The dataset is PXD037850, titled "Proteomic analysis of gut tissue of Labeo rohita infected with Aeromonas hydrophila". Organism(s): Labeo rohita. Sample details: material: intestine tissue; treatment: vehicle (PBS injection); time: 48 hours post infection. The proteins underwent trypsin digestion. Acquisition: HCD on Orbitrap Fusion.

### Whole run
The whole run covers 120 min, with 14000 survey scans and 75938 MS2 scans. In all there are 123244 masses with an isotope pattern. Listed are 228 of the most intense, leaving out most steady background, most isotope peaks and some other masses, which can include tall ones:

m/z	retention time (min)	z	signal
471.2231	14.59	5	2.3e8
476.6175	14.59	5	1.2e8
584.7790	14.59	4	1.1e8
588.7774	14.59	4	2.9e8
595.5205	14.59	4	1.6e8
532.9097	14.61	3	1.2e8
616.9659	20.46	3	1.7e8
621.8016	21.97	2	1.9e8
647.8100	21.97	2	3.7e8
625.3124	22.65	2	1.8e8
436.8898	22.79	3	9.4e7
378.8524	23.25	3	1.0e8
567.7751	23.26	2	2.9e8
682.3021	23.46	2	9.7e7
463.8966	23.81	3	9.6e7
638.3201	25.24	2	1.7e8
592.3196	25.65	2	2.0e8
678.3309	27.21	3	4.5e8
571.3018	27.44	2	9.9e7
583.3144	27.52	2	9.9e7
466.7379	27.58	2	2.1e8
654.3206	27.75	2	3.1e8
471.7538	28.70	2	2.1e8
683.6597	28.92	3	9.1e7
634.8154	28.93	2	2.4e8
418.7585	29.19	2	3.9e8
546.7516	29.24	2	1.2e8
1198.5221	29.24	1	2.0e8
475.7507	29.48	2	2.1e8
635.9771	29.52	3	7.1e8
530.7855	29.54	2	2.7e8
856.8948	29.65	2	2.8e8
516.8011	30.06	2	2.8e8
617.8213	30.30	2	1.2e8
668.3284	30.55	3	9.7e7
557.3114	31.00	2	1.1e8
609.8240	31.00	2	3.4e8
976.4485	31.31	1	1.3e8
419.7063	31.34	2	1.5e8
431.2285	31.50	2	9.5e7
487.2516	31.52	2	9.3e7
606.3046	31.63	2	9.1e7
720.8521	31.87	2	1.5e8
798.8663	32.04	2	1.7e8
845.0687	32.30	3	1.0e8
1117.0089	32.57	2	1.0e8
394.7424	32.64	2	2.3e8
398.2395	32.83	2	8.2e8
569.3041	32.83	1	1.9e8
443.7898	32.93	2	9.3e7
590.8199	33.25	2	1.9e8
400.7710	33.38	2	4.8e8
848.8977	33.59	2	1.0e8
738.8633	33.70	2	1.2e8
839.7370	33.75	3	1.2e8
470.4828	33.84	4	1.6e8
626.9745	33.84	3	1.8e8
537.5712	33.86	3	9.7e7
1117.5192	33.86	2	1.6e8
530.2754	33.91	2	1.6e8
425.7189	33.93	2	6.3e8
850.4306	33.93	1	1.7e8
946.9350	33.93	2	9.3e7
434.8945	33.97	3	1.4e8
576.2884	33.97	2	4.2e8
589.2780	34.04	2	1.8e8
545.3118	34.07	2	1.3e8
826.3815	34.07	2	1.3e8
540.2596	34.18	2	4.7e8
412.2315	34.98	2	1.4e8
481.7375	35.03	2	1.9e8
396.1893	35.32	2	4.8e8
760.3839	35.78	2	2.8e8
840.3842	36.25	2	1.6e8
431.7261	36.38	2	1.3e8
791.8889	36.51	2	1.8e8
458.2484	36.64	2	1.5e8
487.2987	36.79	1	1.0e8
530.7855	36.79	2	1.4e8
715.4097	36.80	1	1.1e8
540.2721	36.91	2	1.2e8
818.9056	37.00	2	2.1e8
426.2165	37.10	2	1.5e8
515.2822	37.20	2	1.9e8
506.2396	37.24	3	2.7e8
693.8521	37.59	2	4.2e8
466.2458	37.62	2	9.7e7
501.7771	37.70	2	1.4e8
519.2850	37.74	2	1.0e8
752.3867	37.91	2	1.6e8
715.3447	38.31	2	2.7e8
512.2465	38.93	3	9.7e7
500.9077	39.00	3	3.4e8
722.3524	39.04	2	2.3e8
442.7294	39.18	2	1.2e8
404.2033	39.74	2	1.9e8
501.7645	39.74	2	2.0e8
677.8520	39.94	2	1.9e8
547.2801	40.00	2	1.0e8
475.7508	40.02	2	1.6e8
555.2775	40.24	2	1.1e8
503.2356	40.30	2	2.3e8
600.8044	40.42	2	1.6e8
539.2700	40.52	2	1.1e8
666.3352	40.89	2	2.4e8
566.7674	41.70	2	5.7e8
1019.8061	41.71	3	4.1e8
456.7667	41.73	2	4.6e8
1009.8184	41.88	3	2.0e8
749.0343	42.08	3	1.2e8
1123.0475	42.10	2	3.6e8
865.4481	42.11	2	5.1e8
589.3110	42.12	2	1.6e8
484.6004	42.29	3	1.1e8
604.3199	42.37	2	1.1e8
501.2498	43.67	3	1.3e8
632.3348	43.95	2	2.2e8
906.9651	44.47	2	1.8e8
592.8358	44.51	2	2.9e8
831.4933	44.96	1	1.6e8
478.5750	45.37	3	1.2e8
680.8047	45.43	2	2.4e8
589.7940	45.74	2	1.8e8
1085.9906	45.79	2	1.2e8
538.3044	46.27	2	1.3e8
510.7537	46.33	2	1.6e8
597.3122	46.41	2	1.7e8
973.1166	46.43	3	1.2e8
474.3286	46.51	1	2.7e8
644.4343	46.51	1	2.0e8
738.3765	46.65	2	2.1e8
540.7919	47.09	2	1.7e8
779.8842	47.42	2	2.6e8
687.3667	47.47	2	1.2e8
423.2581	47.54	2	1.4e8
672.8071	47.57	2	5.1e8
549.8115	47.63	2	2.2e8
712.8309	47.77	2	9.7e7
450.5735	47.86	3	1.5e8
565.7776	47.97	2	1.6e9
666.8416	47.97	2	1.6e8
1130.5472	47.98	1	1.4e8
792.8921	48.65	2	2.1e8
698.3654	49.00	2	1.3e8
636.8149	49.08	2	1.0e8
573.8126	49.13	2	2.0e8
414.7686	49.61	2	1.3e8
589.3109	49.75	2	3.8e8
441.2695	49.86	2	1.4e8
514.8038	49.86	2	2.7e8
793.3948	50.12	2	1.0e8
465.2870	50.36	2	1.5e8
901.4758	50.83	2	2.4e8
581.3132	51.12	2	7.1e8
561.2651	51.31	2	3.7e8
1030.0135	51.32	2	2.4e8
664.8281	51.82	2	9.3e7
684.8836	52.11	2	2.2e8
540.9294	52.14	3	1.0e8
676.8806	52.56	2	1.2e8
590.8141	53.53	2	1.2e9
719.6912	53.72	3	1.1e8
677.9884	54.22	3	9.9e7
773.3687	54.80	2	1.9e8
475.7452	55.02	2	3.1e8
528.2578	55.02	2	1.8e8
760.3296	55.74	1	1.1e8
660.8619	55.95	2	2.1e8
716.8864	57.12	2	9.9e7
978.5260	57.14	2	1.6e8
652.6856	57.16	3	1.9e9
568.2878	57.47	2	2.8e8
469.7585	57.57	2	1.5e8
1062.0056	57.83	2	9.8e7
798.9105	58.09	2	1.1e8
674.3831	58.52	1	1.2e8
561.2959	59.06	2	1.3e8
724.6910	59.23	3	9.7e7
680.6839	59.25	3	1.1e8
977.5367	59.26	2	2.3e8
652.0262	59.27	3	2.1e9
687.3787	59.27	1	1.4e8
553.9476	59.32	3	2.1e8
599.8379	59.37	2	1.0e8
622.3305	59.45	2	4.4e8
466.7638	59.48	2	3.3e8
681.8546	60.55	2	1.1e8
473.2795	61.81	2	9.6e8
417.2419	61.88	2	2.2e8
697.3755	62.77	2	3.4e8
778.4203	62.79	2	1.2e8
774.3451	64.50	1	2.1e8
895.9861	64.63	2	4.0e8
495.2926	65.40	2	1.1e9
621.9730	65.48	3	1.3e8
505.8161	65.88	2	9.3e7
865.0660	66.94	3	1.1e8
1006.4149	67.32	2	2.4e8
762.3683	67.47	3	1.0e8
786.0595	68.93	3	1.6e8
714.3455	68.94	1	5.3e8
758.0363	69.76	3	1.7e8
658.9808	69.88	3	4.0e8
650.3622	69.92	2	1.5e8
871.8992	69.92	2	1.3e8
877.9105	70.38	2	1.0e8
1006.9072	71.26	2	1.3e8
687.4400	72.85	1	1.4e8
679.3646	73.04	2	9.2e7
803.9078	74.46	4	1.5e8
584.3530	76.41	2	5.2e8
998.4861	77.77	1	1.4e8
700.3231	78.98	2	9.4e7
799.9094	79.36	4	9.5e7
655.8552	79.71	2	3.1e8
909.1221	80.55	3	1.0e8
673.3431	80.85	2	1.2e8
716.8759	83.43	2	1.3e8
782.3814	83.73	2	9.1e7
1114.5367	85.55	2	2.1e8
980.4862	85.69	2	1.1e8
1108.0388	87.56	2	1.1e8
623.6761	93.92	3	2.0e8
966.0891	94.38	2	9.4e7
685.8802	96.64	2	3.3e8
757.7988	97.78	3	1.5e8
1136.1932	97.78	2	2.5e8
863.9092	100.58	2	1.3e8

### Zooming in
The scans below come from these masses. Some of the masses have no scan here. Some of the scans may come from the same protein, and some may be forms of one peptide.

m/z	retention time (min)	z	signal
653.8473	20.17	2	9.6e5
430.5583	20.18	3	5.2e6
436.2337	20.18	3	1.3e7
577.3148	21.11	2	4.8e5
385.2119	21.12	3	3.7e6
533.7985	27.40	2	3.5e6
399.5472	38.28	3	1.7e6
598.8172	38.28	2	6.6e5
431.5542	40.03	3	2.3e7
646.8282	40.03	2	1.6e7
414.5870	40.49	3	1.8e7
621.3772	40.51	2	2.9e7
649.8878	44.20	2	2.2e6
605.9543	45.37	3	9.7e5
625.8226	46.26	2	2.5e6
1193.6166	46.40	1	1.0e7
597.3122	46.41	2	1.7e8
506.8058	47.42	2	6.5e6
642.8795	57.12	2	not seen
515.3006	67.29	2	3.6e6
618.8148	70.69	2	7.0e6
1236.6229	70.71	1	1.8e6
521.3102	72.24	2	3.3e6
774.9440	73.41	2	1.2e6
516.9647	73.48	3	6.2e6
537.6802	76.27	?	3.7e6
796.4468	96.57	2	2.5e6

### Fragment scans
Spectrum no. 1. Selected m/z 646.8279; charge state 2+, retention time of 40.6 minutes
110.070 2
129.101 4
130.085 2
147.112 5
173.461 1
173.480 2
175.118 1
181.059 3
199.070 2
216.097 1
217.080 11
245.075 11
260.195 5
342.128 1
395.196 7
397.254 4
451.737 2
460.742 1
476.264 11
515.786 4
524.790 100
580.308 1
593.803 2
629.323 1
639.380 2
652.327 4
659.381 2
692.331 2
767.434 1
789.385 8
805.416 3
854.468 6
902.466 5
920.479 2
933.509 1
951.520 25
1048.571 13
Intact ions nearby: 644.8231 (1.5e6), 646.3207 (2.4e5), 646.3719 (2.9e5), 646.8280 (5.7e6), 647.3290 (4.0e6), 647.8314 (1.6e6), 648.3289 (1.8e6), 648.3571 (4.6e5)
Peak labels:
immonium H: 110.070
y1-H2O+: 129.101
y1-NH3+: 130.085
y1+: 147.112
int SQ: 216.097
a2+: 217.080
b2+: 245.075
y2+: 260.195
b3+: 342.128
y3+: 397.254
y8++: 476.264
y9-H2O++: 515.786
y9++: 524.790
y10-H2O++: 580.308
y5+: 639.380
int PPSQLE: 652.327
int PSQLEH: 692.331
y6+: 767.434
y7+: 854.468
y8-H2O+: 933.509
y8+: 951.520
y9+: 1048.571
Ranking:
  DEPPSQLEHLK	99%
Protein: Apolipo A-I (ROHU_010781, A0A498LRW2)

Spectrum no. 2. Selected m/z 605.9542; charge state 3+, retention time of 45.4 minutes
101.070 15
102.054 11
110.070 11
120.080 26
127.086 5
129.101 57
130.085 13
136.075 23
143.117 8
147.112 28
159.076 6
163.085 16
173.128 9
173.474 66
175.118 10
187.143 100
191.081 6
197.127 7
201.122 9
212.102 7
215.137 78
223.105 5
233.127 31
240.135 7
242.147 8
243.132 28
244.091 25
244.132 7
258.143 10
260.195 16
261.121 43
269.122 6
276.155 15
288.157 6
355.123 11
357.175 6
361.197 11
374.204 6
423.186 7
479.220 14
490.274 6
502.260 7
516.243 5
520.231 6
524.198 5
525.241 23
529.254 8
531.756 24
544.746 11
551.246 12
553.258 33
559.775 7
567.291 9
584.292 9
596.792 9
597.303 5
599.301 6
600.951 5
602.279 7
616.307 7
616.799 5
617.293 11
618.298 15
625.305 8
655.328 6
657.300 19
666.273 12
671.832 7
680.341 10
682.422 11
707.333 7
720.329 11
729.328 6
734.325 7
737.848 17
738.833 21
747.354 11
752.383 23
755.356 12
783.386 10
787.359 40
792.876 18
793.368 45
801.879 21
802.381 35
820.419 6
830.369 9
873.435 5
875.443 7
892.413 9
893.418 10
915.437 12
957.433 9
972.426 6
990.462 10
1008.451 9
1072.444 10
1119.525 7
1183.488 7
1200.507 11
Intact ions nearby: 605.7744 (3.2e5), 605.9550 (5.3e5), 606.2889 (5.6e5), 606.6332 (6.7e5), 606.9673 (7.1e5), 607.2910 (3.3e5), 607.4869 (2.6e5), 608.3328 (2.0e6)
Peak labels:
immonium Q: 101.070
immonium E: 102.054
y1-H2O+: 129.101
y1-NH3+: 130.085
immonium Y: 136.075
y1+: 147.112
y3++: 212.102
a2+: 215.137
b2+: 243.132
y2-H2O+: 258.143
y2+: 276.155
int IQD: 357.175
int PYI: 374.204
y3+: 423.186
y7++: 479.220
int PYIQ: 502.260
y12+++: 525.241
y4+: 551.246
y5-CH4SO+: 602.279
int PYIQD: 617.293
y10-CH4SO++: 625.305
y10++: 657.300
y5+: 666.273
y11++: 738.833
y12-CH4SO++: 755.356
y12++: 787.359
y7+: 957.433
y8-CH4SO+: 1008.451
y8+: 1072.444
y9-NH3+: 1183.488
y9+: 1200.507
Ranking:
  LEPYIQDYKDQM[Oxidation]EK	99%
Protein: Apolipo A-I (ROHU_010781, A0A498LRW2)

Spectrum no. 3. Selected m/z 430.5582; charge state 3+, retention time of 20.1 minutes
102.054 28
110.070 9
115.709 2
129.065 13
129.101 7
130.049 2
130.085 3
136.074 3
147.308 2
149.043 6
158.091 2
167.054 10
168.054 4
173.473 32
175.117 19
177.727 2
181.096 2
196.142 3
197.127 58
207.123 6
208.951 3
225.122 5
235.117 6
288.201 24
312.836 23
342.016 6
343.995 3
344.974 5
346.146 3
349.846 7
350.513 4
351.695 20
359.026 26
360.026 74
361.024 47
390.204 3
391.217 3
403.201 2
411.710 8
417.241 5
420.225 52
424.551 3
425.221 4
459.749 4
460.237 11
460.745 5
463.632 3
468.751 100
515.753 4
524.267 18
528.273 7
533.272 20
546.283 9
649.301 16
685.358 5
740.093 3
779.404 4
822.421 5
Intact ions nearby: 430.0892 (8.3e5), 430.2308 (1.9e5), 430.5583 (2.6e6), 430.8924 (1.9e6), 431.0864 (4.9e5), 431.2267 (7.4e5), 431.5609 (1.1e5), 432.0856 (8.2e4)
Peak labels:
immonium E: 102.054
immonium H: 110.070
y1-NH3+: 158.091
y1+: 175.117
a2+: 197.127
int PH-CO: 207.123
b2+: 225.122
int PH: 235.117
y2+: 288.201
y7+++: 312.836
y5++: 351.695
int PHR: 391.217
y6-NH3++: 411.710
y3+: 417.241
y6++: 420.225
prec-H2O+++: 424.551
y7-H2O++: 459.749
y7-NH3++: 460.237
y7++: 468.751
y8-H2O++: 524.267
y4-H2O+: 528.273
y8++: 533.272
y4+: 546.283
int PHREE: 649.301
y5-NH3+: 685.358
y6-NH3+: 822.421
Ranking:
  [Gln->pyro-Glu]-QIEPHREELR	99%
Protein: Apolipo A-I (ROHU_010781, A0A498LRW2)

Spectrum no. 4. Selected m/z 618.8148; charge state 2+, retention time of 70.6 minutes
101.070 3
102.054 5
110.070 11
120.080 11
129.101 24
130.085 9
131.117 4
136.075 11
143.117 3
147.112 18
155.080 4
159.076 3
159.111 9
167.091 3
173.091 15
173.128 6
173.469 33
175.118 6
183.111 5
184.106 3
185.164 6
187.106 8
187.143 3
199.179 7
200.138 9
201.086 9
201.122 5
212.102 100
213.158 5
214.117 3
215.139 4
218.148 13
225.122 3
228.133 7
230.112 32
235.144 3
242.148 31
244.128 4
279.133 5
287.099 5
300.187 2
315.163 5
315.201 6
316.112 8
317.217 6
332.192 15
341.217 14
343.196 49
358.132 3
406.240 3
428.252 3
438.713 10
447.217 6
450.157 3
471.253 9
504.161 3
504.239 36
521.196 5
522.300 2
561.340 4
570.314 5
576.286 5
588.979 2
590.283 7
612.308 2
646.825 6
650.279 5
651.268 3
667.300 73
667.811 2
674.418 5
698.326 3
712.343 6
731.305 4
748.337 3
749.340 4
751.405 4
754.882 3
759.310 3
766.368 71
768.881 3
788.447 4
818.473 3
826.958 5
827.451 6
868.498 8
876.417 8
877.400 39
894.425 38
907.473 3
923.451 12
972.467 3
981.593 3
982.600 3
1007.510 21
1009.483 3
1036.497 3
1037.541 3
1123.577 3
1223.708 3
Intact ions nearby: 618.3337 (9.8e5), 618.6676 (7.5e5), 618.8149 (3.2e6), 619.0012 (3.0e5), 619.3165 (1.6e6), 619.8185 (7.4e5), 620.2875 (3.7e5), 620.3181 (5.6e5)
Peak labels:
immonium Q: 101.070
y1-H2O+: 129.101
y1-NH3+: 130.085
immonium Y: 136.075
y1+: 147.112
int VL-CO: 185.164
y2-H2O+: 200.138
y2-NH3+: 201.122
b2-H2O+: 212.102
int VL: 213.158
y2+: 218.148
int QV: 228.133
b2+: 230.112
int LQ: 242.148
int GDN: 287.099
y3-NH3+: 315.163
a3+: 315.201
y3+: 332.192
int VLQ: 341.217
b3+: 343.196
int GDNA: 358.132
y8-H2O++: 438.713
y4+: 447.217
int YGDN: 450.157
b4+: 471.253
y5+: 504.239
y6-NH3+: 650.279
y6+: 667.300
y7-NH3+: 749.340
y7+: 766.368
y8-H2O+: 876.417
y8-NH3+: 877.400
y8+: 894.425
y9+: 1007.510
Ranking:
  [Carbamyl]-SVLQVYGDNAK	90%
Protein: Apolipo A-I (ROHU_010781, A0A498LRW2)

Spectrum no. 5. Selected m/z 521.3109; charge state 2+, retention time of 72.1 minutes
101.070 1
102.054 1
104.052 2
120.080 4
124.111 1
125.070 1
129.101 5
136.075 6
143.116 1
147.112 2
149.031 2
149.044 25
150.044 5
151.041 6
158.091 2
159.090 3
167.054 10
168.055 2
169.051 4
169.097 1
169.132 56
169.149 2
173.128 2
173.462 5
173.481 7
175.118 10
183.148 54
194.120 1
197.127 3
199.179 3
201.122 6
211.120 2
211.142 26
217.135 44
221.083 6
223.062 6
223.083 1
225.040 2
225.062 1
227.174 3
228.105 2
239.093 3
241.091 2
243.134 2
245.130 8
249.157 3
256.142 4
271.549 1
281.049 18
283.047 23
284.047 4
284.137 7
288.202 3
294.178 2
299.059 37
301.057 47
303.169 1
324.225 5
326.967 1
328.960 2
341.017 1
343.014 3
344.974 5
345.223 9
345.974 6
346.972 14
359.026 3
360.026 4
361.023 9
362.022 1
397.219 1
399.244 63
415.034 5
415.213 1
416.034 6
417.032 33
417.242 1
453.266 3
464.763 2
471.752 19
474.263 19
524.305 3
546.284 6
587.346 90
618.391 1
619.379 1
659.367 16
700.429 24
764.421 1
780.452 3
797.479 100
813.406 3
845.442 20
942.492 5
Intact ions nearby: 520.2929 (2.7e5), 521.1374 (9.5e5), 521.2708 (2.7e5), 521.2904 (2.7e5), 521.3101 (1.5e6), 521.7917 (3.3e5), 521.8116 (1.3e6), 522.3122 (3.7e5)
Peak labels:
immonium E: 102.054
immonium M: 104.052
y1-NH3+: 158.091
y1+: 175.118
a2+: 217.135
b2+: 245.130
y5++: 294.178
int PIL: 324.225
y3+: 345.223
y7++: 399.244
int PILE: 453.266
y8++: 464.763
y4+: 474.263
int PILEA: 524.305
y5+: 587.346
y6+: 700.429
y7-NH3+: 780.452
y7+: 797.479
Ranking:
  LMPILEAVR	99%
Protein: Apolipo A-I (ROHU_010781, A0A498LRW2)
Further peaks fit a co-eluting peptide: VPWLEEIR [z=2] - b2+ 197.127, y2+ 288.202, y3+ 417.242, y4+ 546.284, y5+ 659.367, y6+ 845.442, y7+ 942.492

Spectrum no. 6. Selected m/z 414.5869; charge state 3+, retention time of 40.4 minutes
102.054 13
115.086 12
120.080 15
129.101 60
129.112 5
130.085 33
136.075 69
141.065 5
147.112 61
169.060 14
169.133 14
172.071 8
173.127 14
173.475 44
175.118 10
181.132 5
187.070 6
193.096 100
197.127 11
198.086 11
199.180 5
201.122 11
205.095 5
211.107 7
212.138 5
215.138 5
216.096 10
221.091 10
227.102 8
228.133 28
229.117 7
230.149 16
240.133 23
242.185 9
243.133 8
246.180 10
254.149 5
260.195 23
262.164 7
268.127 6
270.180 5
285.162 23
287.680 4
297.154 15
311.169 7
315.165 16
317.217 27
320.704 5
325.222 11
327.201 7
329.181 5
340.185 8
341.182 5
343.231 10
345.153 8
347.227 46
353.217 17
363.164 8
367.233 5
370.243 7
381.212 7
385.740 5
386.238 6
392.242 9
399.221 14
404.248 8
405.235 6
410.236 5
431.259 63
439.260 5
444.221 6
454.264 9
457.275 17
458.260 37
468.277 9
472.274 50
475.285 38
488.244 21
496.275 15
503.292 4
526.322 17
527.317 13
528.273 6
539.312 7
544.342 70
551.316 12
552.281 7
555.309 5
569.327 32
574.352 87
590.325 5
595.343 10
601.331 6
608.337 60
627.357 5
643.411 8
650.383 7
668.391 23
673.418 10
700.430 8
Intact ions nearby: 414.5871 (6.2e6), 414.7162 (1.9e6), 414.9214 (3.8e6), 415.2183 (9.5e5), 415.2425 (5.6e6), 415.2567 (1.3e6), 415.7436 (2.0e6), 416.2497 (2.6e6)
Peak labels:
immonium E: 102.054
y1-H2O+: 129.101
y1-NH3+: 130.085
y1+: 147.112
b2-H2O+: 212.138
b2+: 230.149
y2-H2O+: 242.185
y2+: 260.195
y5++: 287.680
int VQS-H2O: 297.154
int QSL-H2O: 311.169
int VQS: 315.165
b3-H2O+: 325.222
int VVQ: 327.201
int QSL: 329.181
int LEP: 340.185
b3+: 343.231
y3+: 347.227
y7++: 385.740
b8-H2O++: 439.260
b4-H2O+: 454.264
y4-H2O+: 457.275
y4-NH3+: 458.260
int KLEP: 468.277
b4+: 472.274
y4+: 475.285
b10-H2O++: 539.312
b5-H2O+: 551.316
b5+: 569.327
y5+: 574.352
b6-H2O+: 650.383
b6+: 668.391
y6+: 673.418
Ranking:
  TKLEPVVQSLK	99%
Protein: Apolipo A-I (ROHU_010781, A0A498LRW2)

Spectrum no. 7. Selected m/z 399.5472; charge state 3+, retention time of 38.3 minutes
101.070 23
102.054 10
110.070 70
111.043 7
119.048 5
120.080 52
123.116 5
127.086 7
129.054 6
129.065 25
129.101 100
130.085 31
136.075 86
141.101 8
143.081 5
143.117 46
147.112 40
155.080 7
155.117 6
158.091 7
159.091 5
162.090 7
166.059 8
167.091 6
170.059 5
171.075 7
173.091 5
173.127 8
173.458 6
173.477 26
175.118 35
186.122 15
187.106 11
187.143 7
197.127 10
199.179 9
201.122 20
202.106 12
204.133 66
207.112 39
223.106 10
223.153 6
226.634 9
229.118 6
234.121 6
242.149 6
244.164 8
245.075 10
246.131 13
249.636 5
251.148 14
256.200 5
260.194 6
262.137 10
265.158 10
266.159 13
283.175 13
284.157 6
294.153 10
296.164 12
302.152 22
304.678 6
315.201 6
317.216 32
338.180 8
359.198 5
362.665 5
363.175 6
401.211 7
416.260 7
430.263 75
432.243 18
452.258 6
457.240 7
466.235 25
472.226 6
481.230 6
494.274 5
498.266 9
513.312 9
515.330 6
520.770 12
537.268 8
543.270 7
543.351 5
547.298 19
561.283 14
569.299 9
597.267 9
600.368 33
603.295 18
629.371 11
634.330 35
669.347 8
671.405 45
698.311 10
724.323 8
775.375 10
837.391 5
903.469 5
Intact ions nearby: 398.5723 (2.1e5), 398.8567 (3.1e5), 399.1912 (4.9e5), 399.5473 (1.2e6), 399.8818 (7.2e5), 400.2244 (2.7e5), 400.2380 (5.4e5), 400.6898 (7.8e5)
Peak labels:
immonium E: 102.054
immonium H: 110.070
a1+: 129.101
y1-NH3+: 130.085
y1+: 147.112
y2-H2O+: 186.122
y2-NH3+: 187.106
y2+: 204.133
a2+: 266.159
b2+: 294.153
y3+: 317.216
y4+: 432.243
y9++: 520.770
b4+: 537.268
y5-H2O+: 543.270
y5+: 561.283
y7+: 775.375
y8+: 903.469
Ranking:
  [Carbamyl]-LHKDVEDLGK	85%
  none of these	15%
Protein: Apolipo A-I (ROHU_010781, A0A498LRW2)

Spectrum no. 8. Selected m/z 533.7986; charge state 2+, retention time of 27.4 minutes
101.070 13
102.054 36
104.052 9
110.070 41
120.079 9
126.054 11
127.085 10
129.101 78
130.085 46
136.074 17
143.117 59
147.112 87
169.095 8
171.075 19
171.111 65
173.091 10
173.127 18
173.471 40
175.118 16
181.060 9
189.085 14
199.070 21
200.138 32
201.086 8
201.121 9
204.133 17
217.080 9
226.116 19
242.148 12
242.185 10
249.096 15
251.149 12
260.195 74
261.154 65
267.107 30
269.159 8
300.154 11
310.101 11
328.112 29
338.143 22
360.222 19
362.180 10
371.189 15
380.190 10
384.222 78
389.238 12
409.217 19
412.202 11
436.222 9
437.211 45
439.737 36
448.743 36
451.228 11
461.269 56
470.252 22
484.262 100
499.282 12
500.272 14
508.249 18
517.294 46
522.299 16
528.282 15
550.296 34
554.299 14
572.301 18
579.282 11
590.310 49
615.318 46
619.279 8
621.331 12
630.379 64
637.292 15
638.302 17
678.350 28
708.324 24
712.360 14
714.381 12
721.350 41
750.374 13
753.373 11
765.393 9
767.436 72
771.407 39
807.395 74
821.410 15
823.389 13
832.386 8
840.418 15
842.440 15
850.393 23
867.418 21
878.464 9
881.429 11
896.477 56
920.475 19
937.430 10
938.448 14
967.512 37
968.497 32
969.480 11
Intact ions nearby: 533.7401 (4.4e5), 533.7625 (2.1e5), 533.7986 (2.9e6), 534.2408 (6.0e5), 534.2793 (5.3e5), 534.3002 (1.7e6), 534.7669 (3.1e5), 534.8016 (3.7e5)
Peak labels:
immonium Q: 101.070
immonium E: 102.054
immonium H: 110.070
y1-H2O+: 129.101
y1-NH3+: 130.085
a2+: 143.117
y1+: 147.112
b2+: 171.111
int AE-CO: 173.091
int AE: 201.086
int IQ: 242.148
y2-H2O+: 242.185
int EH-H2O: 249.096
int HI: 251.149
y2+: 260.195
int EH: 267.107
b3+: 300.154
int AEH: 338.143
int EHI-H2O: 362.180
int IQE: 371.189
int EHI: 380.190
y6++: 384.222
y3+: 389.238
a4+: 409.217
b4+: 437.211
y7-H2O++: 439.737
y7++: 448.743
int AEHI: 451.228
y8++: 484.262
y4-H2O+: 499.282
y4-NH3+: 500.272
int EHIQ: 508.249
y4+: 517.294
a5+: 522.299
b5+: 550.296
y5+: 630.379
b6+: 678.350
y6+: 767.436
b7+: 807.395
y7-H2O+: 878.464
y7+: 896.477
b8+: 920.475
y8+: 967.512
Ranking:
  VAEHIQELK	99%
Protein: Apolipo A-I (ROHU_010781, A0A498LRW2)
Further peaks fit a co-eluting peptide: ESEMETVGGK [z=2] - y2+ 204.133, b2+ 217.080, y3+ 261.154, y4+ 360.222, y5+ 461.269, y6+ 590.310, y7+ 721.350, y8+ 850.393, y9+ 937.430

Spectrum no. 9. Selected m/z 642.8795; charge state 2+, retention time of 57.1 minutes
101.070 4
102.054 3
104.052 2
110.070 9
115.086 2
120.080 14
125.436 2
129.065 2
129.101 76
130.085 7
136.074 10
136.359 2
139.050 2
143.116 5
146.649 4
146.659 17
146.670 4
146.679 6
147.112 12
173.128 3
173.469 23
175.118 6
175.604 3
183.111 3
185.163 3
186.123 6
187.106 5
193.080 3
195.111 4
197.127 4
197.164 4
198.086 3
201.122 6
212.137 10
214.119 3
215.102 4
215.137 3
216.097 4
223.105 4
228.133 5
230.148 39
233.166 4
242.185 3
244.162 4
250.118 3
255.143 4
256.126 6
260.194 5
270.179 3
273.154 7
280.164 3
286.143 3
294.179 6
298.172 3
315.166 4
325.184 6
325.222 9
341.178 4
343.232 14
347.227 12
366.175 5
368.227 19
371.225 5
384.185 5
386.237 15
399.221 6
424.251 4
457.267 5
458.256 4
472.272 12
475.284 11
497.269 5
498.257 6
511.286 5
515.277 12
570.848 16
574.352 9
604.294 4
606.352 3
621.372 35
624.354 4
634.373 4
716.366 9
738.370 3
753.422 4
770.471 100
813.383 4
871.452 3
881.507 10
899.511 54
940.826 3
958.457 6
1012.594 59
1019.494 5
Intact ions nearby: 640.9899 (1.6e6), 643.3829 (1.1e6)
Compared with scan 6, the neutral mass is about 43.01 Da heavier. The peaks in common include that scan's y1+, y2+, y3+, y4+ and y5+. Moved by the same mass: that scan's b2+ to 273.154, b3+ to 386.237, b4+ to 515.277.
Peak labels:
immonium Q: 101.070
immonium E: 102.054
y1-H2O+: 129.101
y1-NH3+: 130.085
y1+: 147.112
int SL-CO: 173.128
int SL-H2O: 183.111
int PV: 197.127
int QS-H2O: 198.086
int SL: 201.122
int QS: 216.097
int VQ: 228.133
y2-H2O+: 242.185
b2-H2O+: 255.143
b2-NH3+: 256.126
y2+: 260.194
b2+: 273.154
int VQS: 315.166
y3+: 347.227
b3-H2O+: 368.227
int KLE: 371.225
b3+: 386.237
int PVVQ: 424.251
y4-NH3+: 458.256
y4+: 475.284
b4-H2O+: 497.269
b4-NH3+: 498.257
int PVVQS: 511.286
b4+: 515.277
y10++: 570.848
y5+: 574.352
y7+: 770.471
y8-H2O+: 881.507
y8+: 899.511
y9+: 1012.594
Ranking:
  [Carbamyl]-TKLEPVVQSLK	90%
Protein: Apolipo A-I (ROHU_010781, A0A498LRW2)

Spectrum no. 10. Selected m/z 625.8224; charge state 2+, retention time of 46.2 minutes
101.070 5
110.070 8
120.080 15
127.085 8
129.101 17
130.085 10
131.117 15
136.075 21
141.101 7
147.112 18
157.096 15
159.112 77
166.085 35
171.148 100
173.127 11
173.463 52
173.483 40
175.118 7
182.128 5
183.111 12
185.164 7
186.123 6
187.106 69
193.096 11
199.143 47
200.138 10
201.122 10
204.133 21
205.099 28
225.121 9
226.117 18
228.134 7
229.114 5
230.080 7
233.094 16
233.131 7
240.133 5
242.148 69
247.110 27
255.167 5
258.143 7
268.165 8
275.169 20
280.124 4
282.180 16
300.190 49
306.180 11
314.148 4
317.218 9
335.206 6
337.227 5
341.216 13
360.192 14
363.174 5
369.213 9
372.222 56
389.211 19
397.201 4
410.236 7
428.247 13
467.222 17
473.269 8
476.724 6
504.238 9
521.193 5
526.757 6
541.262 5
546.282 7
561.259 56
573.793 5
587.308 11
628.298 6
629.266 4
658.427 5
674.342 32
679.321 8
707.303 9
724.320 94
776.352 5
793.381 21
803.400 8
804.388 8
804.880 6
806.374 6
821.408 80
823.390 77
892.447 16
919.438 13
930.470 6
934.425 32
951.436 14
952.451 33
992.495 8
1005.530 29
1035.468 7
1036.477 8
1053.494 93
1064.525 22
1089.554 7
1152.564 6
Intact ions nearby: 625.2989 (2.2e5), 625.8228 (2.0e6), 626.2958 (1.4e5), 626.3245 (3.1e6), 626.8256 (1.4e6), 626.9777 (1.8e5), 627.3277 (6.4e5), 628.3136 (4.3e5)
Peak labels: no ion series assigned
Ranking: none found

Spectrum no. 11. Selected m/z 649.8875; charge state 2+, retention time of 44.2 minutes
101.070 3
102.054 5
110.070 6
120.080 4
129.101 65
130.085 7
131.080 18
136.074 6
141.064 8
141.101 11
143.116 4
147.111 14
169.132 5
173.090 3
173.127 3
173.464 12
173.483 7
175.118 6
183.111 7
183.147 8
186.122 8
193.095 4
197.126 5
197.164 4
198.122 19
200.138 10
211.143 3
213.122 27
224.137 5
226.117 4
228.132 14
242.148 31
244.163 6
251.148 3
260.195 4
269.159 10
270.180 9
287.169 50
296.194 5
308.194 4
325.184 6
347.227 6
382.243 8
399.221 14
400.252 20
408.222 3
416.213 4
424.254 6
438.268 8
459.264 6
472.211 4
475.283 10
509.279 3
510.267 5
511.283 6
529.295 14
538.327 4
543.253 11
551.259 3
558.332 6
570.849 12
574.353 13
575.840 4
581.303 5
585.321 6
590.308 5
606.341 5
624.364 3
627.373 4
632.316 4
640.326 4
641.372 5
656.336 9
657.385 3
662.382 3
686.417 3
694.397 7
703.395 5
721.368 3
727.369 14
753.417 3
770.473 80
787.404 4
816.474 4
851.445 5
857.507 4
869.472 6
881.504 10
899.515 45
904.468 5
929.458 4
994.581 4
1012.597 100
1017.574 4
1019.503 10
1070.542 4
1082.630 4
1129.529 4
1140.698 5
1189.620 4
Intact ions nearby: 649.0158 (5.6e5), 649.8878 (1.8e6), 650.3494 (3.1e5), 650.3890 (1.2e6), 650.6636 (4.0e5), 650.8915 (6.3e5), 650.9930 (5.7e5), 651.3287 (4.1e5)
Relative to scan 6, the neutral mass is about 57.02 Da heavier. Recurring here: scan 6's y1+, y2+, y3+, y4+ and y5+. Shifted by that mass: scan 6's b2+ to 287.169, b3+ to 400.252, b4+ to 529.295.
Peak labels:
immonium Q: 101.070
immonium E: 102.054
y1-H2O+: 129.101
y1-NH3+: 130.085
a1+: 131.080
y1+: 147.111
int PV-CO: 169.132
int PV: 197.126
int VQ-CO: 200.138
int VQ: 228.132
y2+: 260.195
b2-H2O+: 269.159
b2+: 287.169
int PVV: 296.194
y3+: 347.227
b3-H2O+: 382.243
b3+: 400.252
int PVVQ: 424.254
y4+: 475.283
b4-H2O+: 511.283
b4+: 529.295
y10++: 570.849
y5+: 574.353
int PVVQSL: 624.364
prec-NH3++: 641.372
y7+: 770.473
y8-H2O+: 881.504
y8+: 899.515
y9-H2O+: 994.581
y9+: 1012.597
y10+: 1140.698
Ranking:
  [Carbamidomethyl]-TKLEPVVQSLK	85%
  none of these	15%
Protein: Apolipo A-I (ROHU_010781, A0A498LRW2)

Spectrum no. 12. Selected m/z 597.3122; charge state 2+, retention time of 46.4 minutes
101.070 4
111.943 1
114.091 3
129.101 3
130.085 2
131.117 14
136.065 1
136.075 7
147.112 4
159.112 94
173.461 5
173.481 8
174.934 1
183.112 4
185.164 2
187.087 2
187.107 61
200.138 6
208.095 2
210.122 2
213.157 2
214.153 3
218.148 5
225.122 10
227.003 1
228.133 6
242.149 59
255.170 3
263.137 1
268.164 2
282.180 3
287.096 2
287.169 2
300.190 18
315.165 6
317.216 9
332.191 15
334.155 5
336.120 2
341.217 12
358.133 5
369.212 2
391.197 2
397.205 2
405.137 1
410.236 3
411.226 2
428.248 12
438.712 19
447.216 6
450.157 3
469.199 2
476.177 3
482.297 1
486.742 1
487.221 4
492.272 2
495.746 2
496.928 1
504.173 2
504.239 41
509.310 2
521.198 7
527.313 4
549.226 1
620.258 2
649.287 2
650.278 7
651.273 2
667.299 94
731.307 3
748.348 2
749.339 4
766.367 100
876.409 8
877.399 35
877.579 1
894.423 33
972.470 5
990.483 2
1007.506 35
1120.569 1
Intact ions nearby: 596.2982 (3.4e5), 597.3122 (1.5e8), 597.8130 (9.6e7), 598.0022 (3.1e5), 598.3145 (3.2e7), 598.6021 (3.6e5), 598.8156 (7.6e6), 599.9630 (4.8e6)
Against scan 4, this peptide measures about 43.01 Da lighter. The peaks in common include scan 4's y2+, y3+, y4+, y5+, y6+, y7+, y8+ and y9+. Shifted by that mass: that scan's b2+ to 187.107, b3+ to 300.190, b4+ to 428.248.
Peak labels:
immonium Q: 101.070
y1-H2O+: 129.101
y1-NH3+: 130.085
immonium Y: 136.075
y1+: 147.112
a2+: 159.112
int VL-CO: 185.164
b2+: 187.107
y2-H2O+: 200.138
int VL: 213.157
int LQ-CO: 214.153
y2+: 218.148
int QV: 228.133
int LQ: 242.149
int VY: 263.137
b3-H2O+: 282.180
int GDN: 287.096
b3+: 300.190
y3-NH3+: 315.165
y3+: 332.191
y6++: 334.155
int YGD: 336.120
int VLQ: 341.217
int GDNA: 358.133
int QVY: 391.197
b4-H2O+: 410.236
b4+: 428.248
y8-H2O++: 438.712
y4+: 447.216
int YGDN: 450.157
y9-NH3++: 495.746
y5+: 504.239
b5+: 527.313
y6-H2O+: 649.287
y6-NH3+: 650.278
y6+: 667.299
y7-NH3+: 749.339
y7+: 766.367
y8-H2O+: 876.409
y8-NH3+: 877.399
y8+: 894.423
y9-NH3+: 990.483
y9+: 1007.506
Ranking:
  SVLQVYGDNAK	99%
Protein: Apolipo A-I (ROHU_010781, A0A498LRW2)

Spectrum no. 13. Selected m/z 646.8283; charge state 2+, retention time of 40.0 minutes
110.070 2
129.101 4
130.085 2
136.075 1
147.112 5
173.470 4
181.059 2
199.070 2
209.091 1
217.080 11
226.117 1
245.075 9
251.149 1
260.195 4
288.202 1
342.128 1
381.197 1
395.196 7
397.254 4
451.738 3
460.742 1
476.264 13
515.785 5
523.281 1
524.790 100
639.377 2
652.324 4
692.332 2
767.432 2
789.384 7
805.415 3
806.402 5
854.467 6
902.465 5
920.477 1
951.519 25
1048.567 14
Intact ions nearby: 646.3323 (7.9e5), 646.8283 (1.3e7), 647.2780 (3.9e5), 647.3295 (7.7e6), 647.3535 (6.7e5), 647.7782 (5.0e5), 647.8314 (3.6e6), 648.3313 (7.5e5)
Same precursor as scan 1. Recurring here: scan 1's y3+, y5+, y6+, y7+, y8+, y8++, y9+ and y9++.
Peak labels:
immonium H: 110.070
y1-H2O+: 129.101
y1-NH3+: 130.085
y1+: 147.112
a2+: 217.080
b2+: 245.075
int HL: 251.149
y2+: 260.195
b3+: 342.128
y3+: 397.254
y8++: 476.264
y9-H2O++: 515.785
int PPSQL: 523.281
y9++: 524.790
y5+: 639.377
int PPSQLE: 652.324
int PSQLEH: 692.332
y6+: 767.432
y7+: 854.467
y8+: 951.519
y9+: 1048.567
Ranking:
  DEPPSQLEHLK	99%
Protein: Apolipo A-I (ROHU_010781, A0A498LRW2)

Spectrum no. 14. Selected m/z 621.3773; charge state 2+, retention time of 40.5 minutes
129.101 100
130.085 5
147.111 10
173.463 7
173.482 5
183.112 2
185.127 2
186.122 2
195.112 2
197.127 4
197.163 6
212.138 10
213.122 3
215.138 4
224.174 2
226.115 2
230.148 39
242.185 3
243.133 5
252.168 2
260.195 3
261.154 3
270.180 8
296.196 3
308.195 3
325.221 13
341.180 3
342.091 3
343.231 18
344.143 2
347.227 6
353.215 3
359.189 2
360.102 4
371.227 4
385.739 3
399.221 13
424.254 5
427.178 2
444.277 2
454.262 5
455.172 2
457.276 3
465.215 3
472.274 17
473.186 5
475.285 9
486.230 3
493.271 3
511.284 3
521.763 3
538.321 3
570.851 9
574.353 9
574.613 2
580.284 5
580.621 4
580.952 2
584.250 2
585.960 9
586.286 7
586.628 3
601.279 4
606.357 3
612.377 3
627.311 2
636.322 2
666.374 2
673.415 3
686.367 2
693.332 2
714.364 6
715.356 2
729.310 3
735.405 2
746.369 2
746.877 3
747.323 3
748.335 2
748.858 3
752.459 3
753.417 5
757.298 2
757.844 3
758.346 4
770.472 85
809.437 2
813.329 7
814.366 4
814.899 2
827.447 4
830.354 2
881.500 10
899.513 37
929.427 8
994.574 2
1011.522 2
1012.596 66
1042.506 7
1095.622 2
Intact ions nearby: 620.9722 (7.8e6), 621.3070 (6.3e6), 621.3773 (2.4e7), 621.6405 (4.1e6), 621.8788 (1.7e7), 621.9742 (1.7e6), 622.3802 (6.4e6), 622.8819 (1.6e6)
The same neutral mass as scan 6, at another charge and at about the same time. Recurring here: scan 6's b4+, y1+, y2+, y3+, y4+, y5+, y6+ and y7++.
Peak labels:
y1-H2O+: 129.101
y1-NH3+: 130.085
y1+: 147.111
int PV: 197.127
b2-H2O+: 212.138
b2-NH3+: 213.122
int LE-CO: 215.138
b2+: 230.148
y2-H2O+: 242.185
int LE: 243.133
y2+: 260.195
int PVV: 296.196
b3-H2O+: 325.221
b3+: 343.231
y3+: 347.227
int KLE-H2O: 353.215
int KLE: 371.227
y7++: 385.739
int PVVQ: 424.254
a4+: 444.277
b4-H2O+: 454.262
y4-H2O+: 457.276
b4+: 472.274
y4+: 475.285
int PVVQS: 511.284
y10++: 570.851
y5+: 574.353
y6+: 673.415
y7-H2O+: 752.459
y7+: 770.472
y8-H2O+: 881.500
y8+: 899.513
y9+: 1012.596
b10+: 1095.622
Ranking:
  TKLEPVVQSLK	99%
Protein: Apolipo A-I (ROHU_010781, A0A498LRW2)

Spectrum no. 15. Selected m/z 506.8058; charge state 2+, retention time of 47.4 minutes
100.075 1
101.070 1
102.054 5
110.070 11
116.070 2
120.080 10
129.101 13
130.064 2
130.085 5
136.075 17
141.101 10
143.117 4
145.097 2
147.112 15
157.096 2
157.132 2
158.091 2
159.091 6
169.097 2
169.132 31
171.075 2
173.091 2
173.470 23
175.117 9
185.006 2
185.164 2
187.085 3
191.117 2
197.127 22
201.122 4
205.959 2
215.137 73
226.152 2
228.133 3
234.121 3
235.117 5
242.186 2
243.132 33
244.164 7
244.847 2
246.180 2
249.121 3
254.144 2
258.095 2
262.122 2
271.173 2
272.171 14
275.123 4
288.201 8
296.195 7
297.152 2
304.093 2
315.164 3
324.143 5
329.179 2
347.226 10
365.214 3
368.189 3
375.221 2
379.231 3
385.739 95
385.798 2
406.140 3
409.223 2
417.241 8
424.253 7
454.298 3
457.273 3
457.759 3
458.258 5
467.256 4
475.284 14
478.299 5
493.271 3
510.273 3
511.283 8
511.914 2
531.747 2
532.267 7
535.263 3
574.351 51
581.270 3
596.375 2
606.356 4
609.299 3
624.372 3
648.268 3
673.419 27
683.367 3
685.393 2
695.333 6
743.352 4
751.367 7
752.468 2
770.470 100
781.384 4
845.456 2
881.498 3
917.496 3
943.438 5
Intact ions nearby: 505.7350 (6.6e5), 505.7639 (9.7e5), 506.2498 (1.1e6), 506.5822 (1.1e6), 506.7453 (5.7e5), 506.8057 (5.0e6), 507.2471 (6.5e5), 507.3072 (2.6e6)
Relative to scan 6, this peptide measures about 229.14 Da lighter. Recurring here: that scan's y1+, y3+, y4+, y5+, y6+ and y7++. Shifted by that mass: scan 6's b4+ to 243.132 (b2+ here).
Peak labels:
immonium Q: 101.070
immonium E: 102.054
y1-H2O+: 129.101
y1-NH3+: 130.085
y1+: 147.112
int PV-CO: 169.132
int PV: 197.127
int SL: 201.122
a2+: 215.137
int VQ: 228.133
y2-H2O+: 242.186
b2+: 243.132
int PVV: 296.195
int VQS-H2O: 297.152
int VQS: 315.164
int QSL: 329.179
y3+: 347.226
y7++: 385.739
int PVVQ: 424.253
y4-H2O+: 457.273
y4-NH3+: 458.258
y4+: 475.284
int PVVQS: 511.283
y5+: 574.351
y6+: 673.419
y7+: 770.470
y8-H2O+: 881.498
Ranking:
  LEPVVQSLK	99%
Protein: Apolipo A-I (ROHU_010781, A0A498LRW2)

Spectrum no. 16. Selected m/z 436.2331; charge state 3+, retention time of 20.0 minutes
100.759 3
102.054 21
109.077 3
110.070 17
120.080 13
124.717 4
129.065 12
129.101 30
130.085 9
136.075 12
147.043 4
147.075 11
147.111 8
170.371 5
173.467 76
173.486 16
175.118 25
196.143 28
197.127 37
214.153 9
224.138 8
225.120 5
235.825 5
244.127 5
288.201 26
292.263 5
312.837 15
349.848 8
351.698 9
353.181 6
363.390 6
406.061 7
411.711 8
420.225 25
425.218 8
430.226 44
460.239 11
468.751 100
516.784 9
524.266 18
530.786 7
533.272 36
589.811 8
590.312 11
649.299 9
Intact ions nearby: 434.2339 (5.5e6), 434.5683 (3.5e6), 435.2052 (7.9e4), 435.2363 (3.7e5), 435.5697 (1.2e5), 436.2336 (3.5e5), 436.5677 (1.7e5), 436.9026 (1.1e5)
Compared with scan 3, the neutral mass is about 17.02 Da heavier. The peaks in common include scan 3's y1+, y2+, y5++, y6++, y7++, y7+++ and y8++.
Peak labels:
immonium E: 102.054
immonium H: 110.070
y1+: 175.118
a2+: 214.153
b2-H2O+: 224.138
b2-NH3+: 225.120
y2+: 288.201
y7+++: 312.837
y5++: 351.698
b3-H2O+: 353.181
y6-NH3++: 411.711
y6++: 420.225
prec-H2O+++: 430.226
y7-NH3++: 460.239
y7++: 468.751
y8-H2O++: 524.266
y8++: 533.272
y9++: 589.811
y9++ isotope: 590.312
int PHREE: 649.299
Ranking:
  QIEPHREELR	99%
Protein: Apolipo A-I (ROHU_010781, A0A498LRW2)

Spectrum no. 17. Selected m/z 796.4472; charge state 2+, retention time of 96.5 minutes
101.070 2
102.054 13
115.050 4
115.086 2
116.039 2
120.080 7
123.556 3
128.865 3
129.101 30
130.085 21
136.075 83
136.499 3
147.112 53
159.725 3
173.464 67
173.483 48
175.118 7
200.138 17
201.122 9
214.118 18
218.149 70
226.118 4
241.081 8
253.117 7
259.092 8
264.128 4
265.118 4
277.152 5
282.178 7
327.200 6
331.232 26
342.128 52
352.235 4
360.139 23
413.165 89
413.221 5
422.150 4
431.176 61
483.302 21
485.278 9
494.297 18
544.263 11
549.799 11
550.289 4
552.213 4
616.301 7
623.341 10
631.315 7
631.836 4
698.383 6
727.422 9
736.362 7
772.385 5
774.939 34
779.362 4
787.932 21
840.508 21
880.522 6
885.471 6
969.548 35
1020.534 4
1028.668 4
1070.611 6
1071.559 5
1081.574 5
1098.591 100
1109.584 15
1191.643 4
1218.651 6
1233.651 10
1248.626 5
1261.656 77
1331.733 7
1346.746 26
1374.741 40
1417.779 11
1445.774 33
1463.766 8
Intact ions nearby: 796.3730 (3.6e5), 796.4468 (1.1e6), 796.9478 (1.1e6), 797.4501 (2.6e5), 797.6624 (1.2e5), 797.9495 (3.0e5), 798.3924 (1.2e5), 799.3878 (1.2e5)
Peak labels:
immonium E: 102.054
b1+: 115.050
immonium F: 120.080
y1-H2O+: 129.101
y1-NH3+: 130.085
immonium Y: 136.075
y1+: 147.112
y2-H2O+: 200.138
y2-NH3+: 201.122
b2+: 214.118
y2+: 218.149
int EE-H2O: 241.081
int EE: 259.092
int YL: 277.152
b3+: 327.200
y3+: 331.232
b4+: 483.302
b8++: 485.278
y4+: 494.297
b9++: 549.799
y5+: 623.341
b6+: 727.422
int PFIEEY: 779.362
prec-NH3++: 787.932
b7+: 840.508
b8+: 969.548
b9-NH3+: 1081.574
b9+: 1098.591
y9+: 1109.584
a10+: 1233.651
b10+: 1261.656
a11+: 1346.746
b11+: 1374.741
a12+: 1417.779
b12+: 1445.774
Ranking:
  [Carbamyl]-AVLRPFIEEYLAK	70%
  none of these	30%
Protein: Apolipo A-I (ROHU_010781, A0A498LRW2), if the peptide is right

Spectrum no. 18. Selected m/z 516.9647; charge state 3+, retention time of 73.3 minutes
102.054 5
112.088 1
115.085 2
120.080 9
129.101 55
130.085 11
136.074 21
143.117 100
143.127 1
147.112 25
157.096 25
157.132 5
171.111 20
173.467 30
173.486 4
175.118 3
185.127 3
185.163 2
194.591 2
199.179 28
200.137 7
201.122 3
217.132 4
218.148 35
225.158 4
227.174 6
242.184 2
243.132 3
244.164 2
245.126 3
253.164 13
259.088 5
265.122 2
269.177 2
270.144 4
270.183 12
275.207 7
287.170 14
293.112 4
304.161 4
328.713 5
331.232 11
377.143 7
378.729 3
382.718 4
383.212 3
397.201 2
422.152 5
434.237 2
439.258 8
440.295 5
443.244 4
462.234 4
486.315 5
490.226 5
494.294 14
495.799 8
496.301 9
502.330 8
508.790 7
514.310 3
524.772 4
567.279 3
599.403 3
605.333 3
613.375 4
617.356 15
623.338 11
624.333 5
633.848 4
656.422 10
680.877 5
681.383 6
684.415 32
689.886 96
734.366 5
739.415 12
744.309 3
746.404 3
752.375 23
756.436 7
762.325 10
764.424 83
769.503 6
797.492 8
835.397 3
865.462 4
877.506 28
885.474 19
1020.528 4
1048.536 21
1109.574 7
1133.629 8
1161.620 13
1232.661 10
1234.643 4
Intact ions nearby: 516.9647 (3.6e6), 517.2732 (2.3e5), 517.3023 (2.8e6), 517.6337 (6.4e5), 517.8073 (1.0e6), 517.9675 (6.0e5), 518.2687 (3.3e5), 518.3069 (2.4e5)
Peak labels:
immonium E: 102.054
immonium R-NH3: 112.088
immonium F: 120.080
y1-H2O+: 129.101
y1-NH3+: 130.085
immonium Y: 136.074
a2+: 143.117
y1+: 147.112
int LA-CO: 157.132
b2+: 171.111
int LA: 185.127
y2-H2O+: 200.137
y2-NH3+: 201.122
int PF-CO: 217.132
y2+: 218.148
int IE: 243.132
int PF: 245.126
b5++: 269.177
int EY: 293.112
y3+: 331.232
int EEY: 422.152
b4+: 440.295
y4+: 494.294
int LRPF: 514.310
y5+: 623.338
y10-H2O++: 624.333
a6+: 656.422
y11-H2O++: 680.877
y11-H2O++ isotope: 681.383
b6+: 684.415
y11++: 689.886
y6-H2O+: 734.366
y12++: 739.415
y6+: 752.375
a7+: 769.503
b7+: 797.492
y7+: 865.462
y9+: 1109.574
Ranking:
  AVLRPFIEEYLAK	99%
Protein: Apolipo A-I (ROHU_010781, A0A498LRW2)

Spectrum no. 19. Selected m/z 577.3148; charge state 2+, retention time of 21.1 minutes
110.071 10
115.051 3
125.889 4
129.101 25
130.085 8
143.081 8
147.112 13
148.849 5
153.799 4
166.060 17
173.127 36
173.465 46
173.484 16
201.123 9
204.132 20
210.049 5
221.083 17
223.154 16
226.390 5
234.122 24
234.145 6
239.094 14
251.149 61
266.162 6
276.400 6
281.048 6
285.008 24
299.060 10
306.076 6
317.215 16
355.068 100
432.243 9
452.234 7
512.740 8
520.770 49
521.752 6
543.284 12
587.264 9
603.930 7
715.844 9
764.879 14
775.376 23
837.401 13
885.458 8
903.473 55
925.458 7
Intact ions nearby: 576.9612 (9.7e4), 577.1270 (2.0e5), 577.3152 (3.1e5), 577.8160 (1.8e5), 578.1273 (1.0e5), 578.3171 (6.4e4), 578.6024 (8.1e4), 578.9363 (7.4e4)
Against scan 7, the neutral mass is about 43.00 Da lighter. The peaks in common include that scan's y1+, y2+, y3+, y4+, y7+, y8+ and y9++. Shifted by that mass: scan 7's b2+ to 251.149.
Peak labels:
immonium H: 110.071
y1-H2O+: 129.101
y1-NH3+: 130.085
y1+: 147.112
y2+: 204.132
a2+: 223.154
b2+: 251.149
y3+: 317.215
y4+: 432.243
y8++: 452.234
y9++: 520.770
y7+: 775.376
b7+: 837.401
y8-H2O+: 885.458
y8+: 903.473
Ranking:
  LHKDVEDLGK	99%
Protein: Apolipo A-I (ROHU_010781, A0A498LRW2)

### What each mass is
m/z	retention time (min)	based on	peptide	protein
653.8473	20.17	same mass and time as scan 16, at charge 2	QIEPHREELR	Apolipo A-I (A0A498LRW2)
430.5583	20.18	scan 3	[Gln->pyro-Glu]-QIEPHREELR	Apolipo A-I (A0A498LRW2)
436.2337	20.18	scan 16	QIEPHREELR	Apolipo A-I (A0A498LRW2)
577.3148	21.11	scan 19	LHKDVEDLGK	Apolipo A-I (A0A498LRW2)
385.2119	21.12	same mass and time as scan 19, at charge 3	LHKDVEDLGK	Apolipo A-I (A0A498LRW2)
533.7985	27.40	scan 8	VAEHIQELK	Apolipo A-I (A0A498LRW2)
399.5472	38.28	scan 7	[Carbamyl]-LHKDVEDLGK	Apolipo A-I (A0A498LRW2)
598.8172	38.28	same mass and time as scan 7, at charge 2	[Carbamyl]-LHKDVEDLGK	Apolipo A-I (A0A498LRW2)
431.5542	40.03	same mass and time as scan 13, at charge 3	DEPPSQLEHLK	Apolipo A-I (A0A498LRW2)
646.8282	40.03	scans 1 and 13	DEPPSQLEHLK	Apolipo A-I (A0A498LRW2)
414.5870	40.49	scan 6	TKLEPVVQSLK	Apolipo A-I (A0A498LRW2)
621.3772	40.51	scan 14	TKLEPVVQSLK	Apolipo A-I (A0A498LRW2)
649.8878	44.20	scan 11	[Carbamidomethyl]-TKLEPVVQSLK	Apolipo A-I (A0A498LRW2)
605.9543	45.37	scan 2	LEPYIQDYKDQM[Oxidation]EK	Apolipo A-I (A0A498LRW2)
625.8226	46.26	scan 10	not assigned	-
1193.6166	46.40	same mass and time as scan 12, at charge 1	SVLQVYGDNAK	Apolipo A-I (A0A498LRW2)
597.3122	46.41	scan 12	SVLQVYGDNAK	Apolipo A-I (A0A498LRW2)
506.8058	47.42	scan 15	LEPVVQSLK	Apolipo A-I (A0A498LRW2)
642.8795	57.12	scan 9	[Carbamyl]-TKLEPVVQSLK	Apolipo A-I (A0A498LRW2)
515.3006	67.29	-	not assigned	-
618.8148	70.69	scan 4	[Carbamyl]-SVLQVYGDNAK	Apolipo A-I (A0A498LRW2)
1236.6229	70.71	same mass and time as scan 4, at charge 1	[Carbamyl]-SVLQVYGDNAK	Apolipo A-I (A0A498LRW2)
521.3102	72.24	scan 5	LMPILEAVR	Apolipo A-I (A0A498LRW2)
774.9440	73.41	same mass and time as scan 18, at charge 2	AVLRPFIEEYLAK	Apolipo A-I (A0A498LRW2)
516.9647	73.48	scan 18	AVLRPFIEEYLAK	Apolipo A-I (A0A498LRW2)
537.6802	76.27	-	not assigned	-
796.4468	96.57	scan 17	[Carbamyl]-AVLRPFIEEYLAK (uncertain)	Apolipo A-I (A0A498LRW2), if the peptide is right

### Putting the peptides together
- Scans 1, 2, 3, 4, 5, 6, 7, 8, 9, 11, 12, 13, 14, 15, 16, 18 and 19: 10 peptides of Apolipo A-I (ROHU_010781, A0A498LRW2). These scans cover residues 42-63, 121-140, 152-164, 174-184, 198-206, 209-217 and 220-233 of its 276 residues. Scan 17 may belong here too.